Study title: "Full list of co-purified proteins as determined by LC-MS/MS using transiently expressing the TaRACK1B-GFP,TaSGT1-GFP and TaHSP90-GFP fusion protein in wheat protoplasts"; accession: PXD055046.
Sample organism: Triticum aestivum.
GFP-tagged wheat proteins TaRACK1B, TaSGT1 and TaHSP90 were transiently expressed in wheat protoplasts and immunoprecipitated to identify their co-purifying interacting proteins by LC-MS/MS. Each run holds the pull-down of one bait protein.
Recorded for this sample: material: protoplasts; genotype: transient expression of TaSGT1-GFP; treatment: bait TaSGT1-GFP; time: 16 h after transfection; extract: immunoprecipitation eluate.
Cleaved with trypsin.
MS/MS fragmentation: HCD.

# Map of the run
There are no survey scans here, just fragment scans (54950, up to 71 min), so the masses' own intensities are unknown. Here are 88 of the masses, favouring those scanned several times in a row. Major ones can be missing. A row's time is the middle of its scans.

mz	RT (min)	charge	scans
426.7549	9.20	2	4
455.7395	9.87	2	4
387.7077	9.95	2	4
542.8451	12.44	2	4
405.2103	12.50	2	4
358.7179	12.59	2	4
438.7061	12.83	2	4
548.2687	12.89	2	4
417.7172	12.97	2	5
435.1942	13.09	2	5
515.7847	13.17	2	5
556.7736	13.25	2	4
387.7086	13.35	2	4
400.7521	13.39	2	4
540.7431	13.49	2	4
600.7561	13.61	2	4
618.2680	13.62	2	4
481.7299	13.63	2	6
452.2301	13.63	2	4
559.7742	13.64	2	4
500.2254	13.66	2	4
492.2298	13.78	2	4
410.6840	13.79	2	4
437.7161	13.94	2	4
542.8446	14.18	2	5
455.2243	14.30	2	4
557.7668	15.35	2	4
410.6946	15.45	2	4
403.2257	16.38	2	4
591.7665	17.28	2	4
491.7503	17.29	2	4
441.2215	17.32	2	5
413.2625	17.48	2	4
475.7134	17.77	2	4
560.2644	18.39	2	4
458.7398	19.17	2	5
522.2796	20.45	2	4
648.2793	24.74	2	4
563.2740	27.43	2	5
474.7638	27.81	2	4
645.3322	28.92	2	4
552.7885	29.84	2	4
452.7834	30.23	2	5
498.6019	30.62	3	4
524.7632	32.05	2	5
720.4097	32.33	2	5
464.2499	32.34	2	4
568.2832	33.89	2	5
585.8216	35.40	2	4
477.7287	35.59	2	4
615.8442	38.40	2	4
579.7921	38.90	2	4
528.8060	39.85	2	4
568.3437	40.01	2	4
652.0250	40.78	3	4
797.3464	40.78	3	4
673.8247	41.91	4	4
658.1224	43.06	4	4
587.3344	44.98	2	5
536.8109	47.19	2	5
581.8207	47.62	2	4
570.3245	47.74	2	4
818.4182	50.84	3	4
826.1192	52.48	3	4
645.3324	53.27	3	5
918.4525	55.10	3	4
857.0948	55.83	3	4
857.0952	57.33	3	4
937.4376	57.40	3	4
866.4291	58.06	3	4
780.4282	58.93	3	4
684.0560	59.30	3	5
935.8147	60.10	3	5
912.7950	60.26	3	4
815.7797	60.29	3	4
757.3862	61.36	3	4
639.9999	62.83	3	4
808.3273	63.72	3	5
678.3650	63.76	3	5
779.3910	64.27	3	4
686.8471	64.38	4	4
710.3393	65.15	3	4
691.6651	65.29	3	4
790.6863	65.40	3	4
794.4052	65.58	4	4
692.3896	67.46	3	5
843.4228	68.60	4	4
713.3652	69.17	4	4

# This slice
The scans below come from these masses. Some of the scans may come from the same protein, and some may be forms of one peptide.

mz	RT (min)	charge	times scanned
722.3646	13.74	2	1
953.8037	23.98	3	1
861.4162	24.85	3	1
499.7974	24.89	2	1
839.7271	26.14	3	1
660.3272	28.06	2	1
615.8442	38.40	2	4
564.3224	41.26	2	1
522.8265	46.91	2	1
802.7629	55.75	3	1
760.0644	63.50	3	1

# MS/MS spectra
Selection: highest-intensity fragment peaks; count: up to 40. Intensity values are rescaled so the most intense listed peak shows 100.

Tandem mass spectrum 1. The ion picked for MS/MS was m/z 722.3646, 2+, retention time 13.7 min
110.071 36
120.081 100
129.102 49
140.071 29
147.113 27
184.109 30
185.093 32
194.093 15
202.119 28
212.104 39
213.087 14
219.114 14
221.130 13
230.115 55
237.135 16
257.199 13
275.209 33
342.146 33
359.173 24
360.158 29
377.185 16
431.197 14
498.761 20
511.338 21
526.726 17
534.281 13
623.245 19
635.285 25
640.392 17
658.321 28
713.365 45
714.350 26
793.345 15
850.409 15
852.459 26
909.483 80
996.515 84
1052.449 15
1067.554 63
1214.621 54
Sequences that fit:
- QTFASGPDEHVKK (secure, 99%)
Peak annotations: y1 +K = 147.113, y2 +K = 275.209, y4 +HV = 511.338, y7 +PDE = 852.459, y8 +G = 909.483, y9 +S = 996.515, y9^2 = 498.761, y10 +A = 1067.554, y10^2 = 534.281, y11 +F = 1214.621, b2 +QT = 230.115, b3 +F = 377.185, y1-18 = 129.102, y2-18 = 257.199, b2-18 = 212.104, b2-17 = 213.087, b3-18 = 359.173, b3-17 = 360.158, b4-17 = 431.197, b10-18 = 1052.449, b10-18^2 = 526.726, a2 = 202.119, prec-18^2 = 713.365, internal-FA = 219.114, internal-HV = 237.135, imm H = 110.071, imm F = 120.081

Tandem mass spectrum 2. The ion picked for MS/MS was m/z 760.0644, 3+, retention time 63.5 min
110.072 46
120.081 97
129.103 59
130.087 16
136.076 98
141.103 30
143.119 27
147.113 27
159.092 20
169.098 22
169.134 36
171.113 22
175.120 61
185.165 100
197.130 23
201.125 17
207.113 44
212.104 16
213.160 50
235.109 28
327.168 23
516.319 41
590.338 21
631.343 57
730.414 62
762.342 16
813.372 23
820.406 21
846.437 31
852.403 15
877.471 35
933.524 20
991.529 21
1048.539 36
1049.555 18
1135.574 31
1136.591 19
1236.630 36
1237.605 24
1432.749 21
Sequences that fit:
- IVLDGYNAPVTSGNFVDLVER (secure, 99%)
Peak annotations: y1 +R = 175.120, y4 +LVE = 516.319, y5 +D = 631.343, y6 +V = 730.414, y7 +F = 877.471, y8 +N = 991.529, y9 +G = 1048.539, y10 +S = 1135.574, y11 +T = 1236.630, y13 +PV = 1432.749, b2 +IV = 213.160, b8 = 846.437, a2 = 185.165, internal-AP-28 = 141.103, internal-AP = 169.098, internal-PV-28 = 169.134, internal-PV = 197.130, internal-VT = 201.125, imm F = 120.081, imm Y = 136.076

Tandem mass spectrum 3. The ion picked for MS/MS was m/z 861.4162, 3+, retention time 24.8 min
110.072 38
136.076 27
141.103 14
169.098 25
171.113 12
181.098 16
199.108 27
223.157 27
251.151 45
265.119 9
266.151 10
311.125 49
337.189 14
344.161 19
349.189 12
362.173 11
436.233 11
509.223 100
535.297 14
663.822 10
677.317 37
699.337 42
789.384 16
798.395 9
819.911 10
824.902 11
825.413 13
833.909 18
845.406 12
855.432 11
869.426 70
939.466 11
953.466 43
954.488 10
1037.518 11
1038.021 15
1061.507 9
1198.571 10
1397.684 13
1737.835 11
Sequences that fit:
- HLGGAVSSSQHHGAAPTAAPAPAPTYE (secure, 99%)
Peak annotations: y2 +YE = 311.125, y4 +PT = 509.223, y6 +PA = 677.317, y8 +PA = 845.406, b2 +HL = 251.151, b5 +GGA = 436.233, b6 +V = 535.297, b11 = 1061.507, b12 +H = 1198.571, b14^2 +GA = 663.822, b15 +A = 1397.684, b15^2 = 699.337, b17^2 +PT = 798.395, b18^2 +A = 833.909, b19 +A = 1737.835, b19^2 = 869.426, b21^2 +PA = 953.466, b23^2 +PA = 1037.518, b17-18^2 = 789.384, b18-18^2 = 824.902, a2 = 223.157, internal-AP-28 = 141.103, internal-AP = 169.098, internal-LG = 171.113, internal-PT-18 = 181.098, internal-PT = 199.108, internal-TY = 265.119, internal-PAP = 266.151, internal-APAP = 337.189, internal-PTY-18 = 344.161, internal-PTY = 362.173, imm H = 110.072, imm Y = 136.076, b23^2+i = 1038.021

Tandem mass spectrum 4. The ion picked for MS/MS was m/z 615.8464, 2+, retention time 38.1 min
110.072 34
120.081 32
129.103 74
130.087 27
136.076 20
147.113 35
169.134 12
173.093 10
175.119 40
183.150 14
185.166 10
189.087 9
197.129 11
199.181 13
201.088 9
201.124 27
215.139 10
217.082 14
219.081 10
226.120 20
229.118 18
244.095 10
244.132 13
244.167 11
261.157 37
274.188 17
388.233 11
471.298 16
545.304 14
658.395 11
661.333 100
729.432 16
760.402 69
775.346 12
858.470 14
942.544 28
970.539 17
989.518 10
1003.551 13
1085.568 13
Sequences that fit:
- RFELDVPLNK (probable, 90%)
Peak annotations: y1 +K = 147.113, y2 +N = 261.157, y4 +PL = 471.298, b5 = 661.333, b6 +V = 760.402, b8 +PL = 970.539, y1-18 = 129.103, y1-17 = 130.087, y2-17 = 244.132, a8 = 942.544, imm F = 120.081

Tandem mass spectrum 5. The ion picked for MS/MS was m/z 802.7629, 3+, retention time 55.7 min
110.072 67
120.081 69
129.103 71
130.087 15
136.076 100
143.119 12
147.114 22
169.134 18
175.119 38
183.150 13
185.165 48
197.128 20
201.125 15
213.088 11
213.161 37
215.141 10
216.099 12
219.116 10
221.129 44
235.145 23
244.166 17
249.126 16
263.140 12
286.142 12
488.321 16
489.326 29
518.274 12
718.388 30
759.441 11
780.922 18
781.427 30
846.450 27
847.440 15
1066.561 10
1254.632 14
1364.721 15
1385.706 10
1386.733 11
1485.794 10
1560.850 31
Compared with scan 2, the neutral mass is about 128.10 Da heavier. Recurring here: scan 2's b2 and b8. Shifted by that mass: that scan's y5 to 759.441 (y6 here), y11 to 1364.721 (y12 here), y13 to 1560.850 (y14 here).
Sequences that fit:
- IVLDGYNAPVTSGNFVDLVERK (uncertain, 60%)
- none of these (uncertain, 40%)
Peak annotations: y1 +K = 147.114, y6 = 759.441, y12 = 1364.721, y14 +PV = 1560.850, y14^2 = 780.922, b2 +IV = 213.161, b8 = 846.450, y1-18 = 129.103, y1-17 = 130.087, a2 = 185.165, internal-LDG = 286.142, imm F = 120.081, imm Y = 136.076, y14^2+i = 781.427

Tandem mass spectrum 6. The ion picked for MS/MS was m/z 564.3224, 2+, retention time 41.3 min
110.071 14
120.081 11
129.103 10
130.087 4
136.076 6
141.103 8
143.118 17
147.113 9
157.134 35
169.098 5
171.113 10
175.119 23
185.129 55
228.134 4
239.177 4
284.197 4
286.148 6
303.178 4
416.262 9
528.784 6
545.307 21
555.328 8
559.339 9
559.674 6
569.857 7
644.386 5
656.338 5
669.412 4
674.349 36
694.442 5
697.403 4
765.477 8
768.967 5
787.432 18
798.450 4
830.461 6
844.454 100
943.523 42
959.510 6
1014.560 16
Sequences that fit:
- LAVGLEELQR (secure, 99%)
Peak annotations: y1 +R = 175.119, y2 +Q = 303.178, y3 +L = 416.262, y4 +E = 545.307, y5 +E = 674.349, y6 +L = 787.432, y7 +G = 844.454, y8 +V = 943.523, y9 +A = 1014.560, b2 +LA = 185.129, b3 +V = 284.197, y5-18 = 656.338, a2 = 157.134, internal-AV-28 = 143.118, internal-AV = 171.113, internal-AVG = 228.134

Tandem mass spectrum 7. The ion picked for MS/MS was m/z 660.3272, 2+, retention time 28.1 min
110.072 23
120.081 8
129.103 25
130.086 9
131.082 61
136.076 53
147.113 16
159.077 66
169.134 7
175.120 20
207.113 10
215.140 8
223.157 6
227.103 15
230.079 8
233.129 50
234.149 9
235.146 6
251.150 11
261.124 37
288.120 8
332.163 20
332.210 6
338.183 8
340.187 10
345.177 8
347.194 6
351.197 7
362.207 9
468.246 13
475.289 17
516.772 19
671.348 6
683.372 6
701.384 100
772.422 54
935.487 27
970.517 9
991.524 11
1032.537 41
Sequences that fit:
- SAEPYAPELQSK (secure, 99%)
Peak annotations: y1 +K = 147.113, y2 +S = 234.149, y3 +Q = 362.207, y4 +L = 475.289, y6 +PE = 701.384, y6^2 = 351.197, y7 +A = 772.422, y8 +Y = 935.487, y8^2 = 468.246, y9 +P = 1032.537, y9^2 = 516.772, b2 +SA = 159.077, b3 +E = 288.120, y1-18 = 129.103, y1-17 = 130.086, y3-17 = 345.177, y6-18 = 683.372, a2 = 131.082, internal-EP = 227.103, internal-PY-28 = 233.129, internal-PY = 261.124, internal-PYA = 332.163, internal-PEL = 340.187, imm Y = 136.076

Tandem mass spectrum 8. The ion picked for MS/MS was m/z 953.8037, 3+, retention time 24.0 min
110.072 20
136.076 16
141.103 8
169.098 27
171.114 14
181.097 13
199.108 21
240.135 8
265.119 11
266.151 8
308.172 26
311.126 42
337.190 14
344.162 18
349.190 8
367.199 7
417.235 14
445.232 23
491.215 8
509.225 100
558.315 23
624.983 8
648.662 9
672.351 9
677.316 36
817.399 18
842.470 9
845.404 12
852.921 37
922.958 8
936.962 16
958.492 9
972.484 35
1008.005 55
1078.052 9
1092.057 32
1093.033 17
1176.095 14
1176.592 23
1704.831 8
Sequences that fit:
- AVHHLGGAVSSSQHHGAAPAAAPAPAPTYE (probable, 90%)
Peak annotations: y2 +YE = 311.126, y4 +PT = 509.225, y6 +PA = 677.316, y8 +PA = 845.404, b2 +AV = 171.114, b3 +H = 308.172, b4 +H = 445.232, b5 +L = 558.315, b7 +GG = 672.351, b9 +AV = 842.470, b17^2 = 817.399, b18 +A = 1704.831, b18^2 = 852.921, b20^2 +PA = 936.962, b21^2 +A = 972.484, b22^2 +A = 1008.005, b24^2 +PA = 1092.057, b26^2 +PA = 1176.095, y4-18 = 491.215, a4 = 417.235, internal-AP-28 = 141.103, internal-AP = 169.098, internal-PT-18 = 181.097, internal-PT = 199.108, internal-AAP = 240.135, internal-TY = 265.119, internal-PAP = 266.151, internal-APAP = 337.190, internal-PAPT = 367.199, imm H = 110.072, imm Y = 136.076, b26^2+i = 1176.592

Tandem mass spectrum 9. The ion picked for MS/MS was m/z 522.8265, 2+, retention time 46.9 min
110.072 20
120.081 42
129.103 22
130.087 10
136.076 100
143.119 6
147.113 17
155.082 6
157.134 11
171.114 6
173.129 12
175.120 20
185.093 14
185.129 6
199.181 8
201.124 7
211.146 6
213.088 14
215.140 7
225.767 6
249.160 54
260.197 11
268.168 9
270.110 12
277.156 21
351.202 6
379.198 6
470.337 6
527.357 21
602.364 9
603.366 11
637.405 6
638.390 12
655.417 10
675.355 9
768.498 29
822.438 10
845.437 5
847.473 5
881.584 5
Sequences that fit:
- YLLQGPLLK (secure, 99%)
Peak annotations: y1 +K = 147.113, y2 +L = 260.197, y4 +PL = 470.337, y5 +G = 527.357, y6 +Q = 655.417, y7 +L = 768.498, y8 +L = 881.584, b2 +YL = 277.156, y1-18 = 129.103, y1-17 = 130.087, y6-17 = 638.390, a2 = 249.160, internal-GP = 155.082, internal-PL = 211.146, internal-GPL = 268.168, imm Y = 136.076

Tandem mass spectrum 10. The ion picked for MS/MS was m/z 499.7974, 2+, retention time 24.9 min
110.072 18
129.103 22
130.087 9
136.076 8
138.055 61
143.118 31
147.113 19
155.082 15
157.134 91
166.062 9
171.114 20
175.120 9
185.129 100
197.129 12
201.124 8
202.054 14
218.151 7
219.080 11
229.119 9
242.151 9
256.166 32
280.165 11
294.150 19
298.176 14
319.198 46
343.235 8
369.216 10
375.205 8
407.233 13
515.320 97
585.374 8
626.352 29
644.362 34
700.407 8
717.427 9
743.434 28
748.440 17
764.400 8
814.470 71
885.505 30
Sequences that fit:
- LAAVEPVTAK (secure, 99%)
Peak annotations: y1 +K = 147.113, y2 +A = 218.151, y3 +T = 319.198, y5 +PV = 515.320, y6 +E = 644.362, y7 +V = 743.434, y8 +A = 814.470, y9 +A = 885.505, b2 +LA = 185.129, b3 +A = 256.166, y1-18 = 129.103, y1-17 = 130.087, y2-17 = 201.124, y6-18 = 626.352, a2 = 157.134, internal-AV-28 = 143.118, internal-AV = 171.114, internal-PV = 197.129, internal-VE = 229.119, internal-AAV = 242.151, internal-PVT-18 = 280.165, internal-PVT = 298.176, internal-PVTA = 369.216

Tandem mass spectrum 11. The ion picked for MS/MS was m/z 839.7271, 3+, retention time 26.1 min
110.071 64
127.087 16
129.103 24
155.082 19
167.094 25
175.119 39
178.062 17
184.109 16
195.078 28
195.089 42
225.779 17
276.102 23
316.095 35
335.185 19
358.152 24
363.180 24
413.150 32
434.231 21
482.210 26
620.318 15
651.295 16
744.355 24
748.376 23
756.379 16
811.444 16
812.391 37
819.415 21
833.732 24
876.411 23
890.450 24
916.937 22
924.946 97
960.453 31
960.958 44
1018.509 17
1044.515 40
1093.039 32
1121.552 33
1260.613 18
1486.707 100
Sequences that fit:
- QM[Oxidation]GPPAAPGAHPENQQAAQWTASR (secure, 99%)
Peak annotations: y1 +R = 175.119, y4 +TAS = 434.231, y5 +W = 620.318, y6 +Q = 748.376, y7 +A = 819.415, y8 +A = 890.450, y9 +Q = 1018.509, y11 +NQ = 1260.613, y13 +PE = 1486.707, y14^2 +H = 812.391, y16^2 +GA = 876.411, y17^2 +P = 924.946, y18^2 +A = 960.453, y20^2 +PA = 1044.515, y21^2 +P = 1093.039, y22^2 +G = 1121.552, b2 +QM[Oxidation] = 276.102, b3-17 = 316.095, b4-17 = 413.150, b7-18 = 651.295, prec-18^3 = 833.732, internal-GP-28 = 127.087, internal-GP = 155.082, internal-PGAH = 363.180, imm H = 110.071, y18^2+i = 960.958

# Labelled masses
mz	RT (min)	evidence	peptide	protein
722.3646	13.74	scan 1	QTFASGPDEHVKK	GRAM domain-containing protein (A0A9R1KQ00)
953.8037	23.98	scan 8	AVHHLGGAVSSSQHHGAAPAAAPAPAPTYE	GRAM domain-containing protein (A0A9R1KQ00)
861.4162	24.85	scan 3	HLGGAVSSSQHHGAAPTAAPAPAPTYE	a variant or close relative of GRAM domain-containing protein (A0A9R1KQ00)
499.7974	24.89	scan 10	LAAVEPVTAK	GRAM domain-containing protein (A0A9R1KQ00)
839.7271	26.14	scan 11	QM[Oxidation]GPPAAPGAHPENQQAAQWTASR	GRAM domain-containing protein (A0A9R1KQ00)
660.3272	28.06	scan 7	SAEPYAPELQSK	CYP20-1
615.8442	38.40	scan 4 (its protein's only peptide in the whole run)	RFELDVPLNK	NADH:flavin oxidoreductase/NADH oxidase N-terminal domain-containing protein (A0A9R1N4E0) (rests on one peptide)
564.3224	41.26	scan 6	LAVGLEELQR	peptidylprolyl isomerase (A0A3B6TRW7)
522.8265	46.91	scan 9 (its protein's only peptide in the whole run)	YLLQGPLLK	PH domain-containing protein (A0A3B6IKK4) (rests on one peptide)
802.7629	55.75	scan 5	IVLDGYNAPVTSGNFVDLVERK (uncertain)	peptidylprolyl isomerase (A0A3B6TRW7), if the peptide is right
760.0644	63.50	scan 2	IVLDGYNAPVTSGNFVDLVER	peptidylprolyl isomerase (A0A3B6TRW7)

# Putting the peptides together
- Scans 1, 3, 8, 10 and 11: 5 peptides of GRAM domain-containing protein (CFC21_016691, A0A9R1KQ00) or of its close relatives.
- Scans 2 and 6: 2 peptides of peptidylprolyl isomerase (LOC123165340, A0A3B6TRW7). These scans cover residues 166-175 and 246-266 of its 431 residues. Scan 5 may belong here too.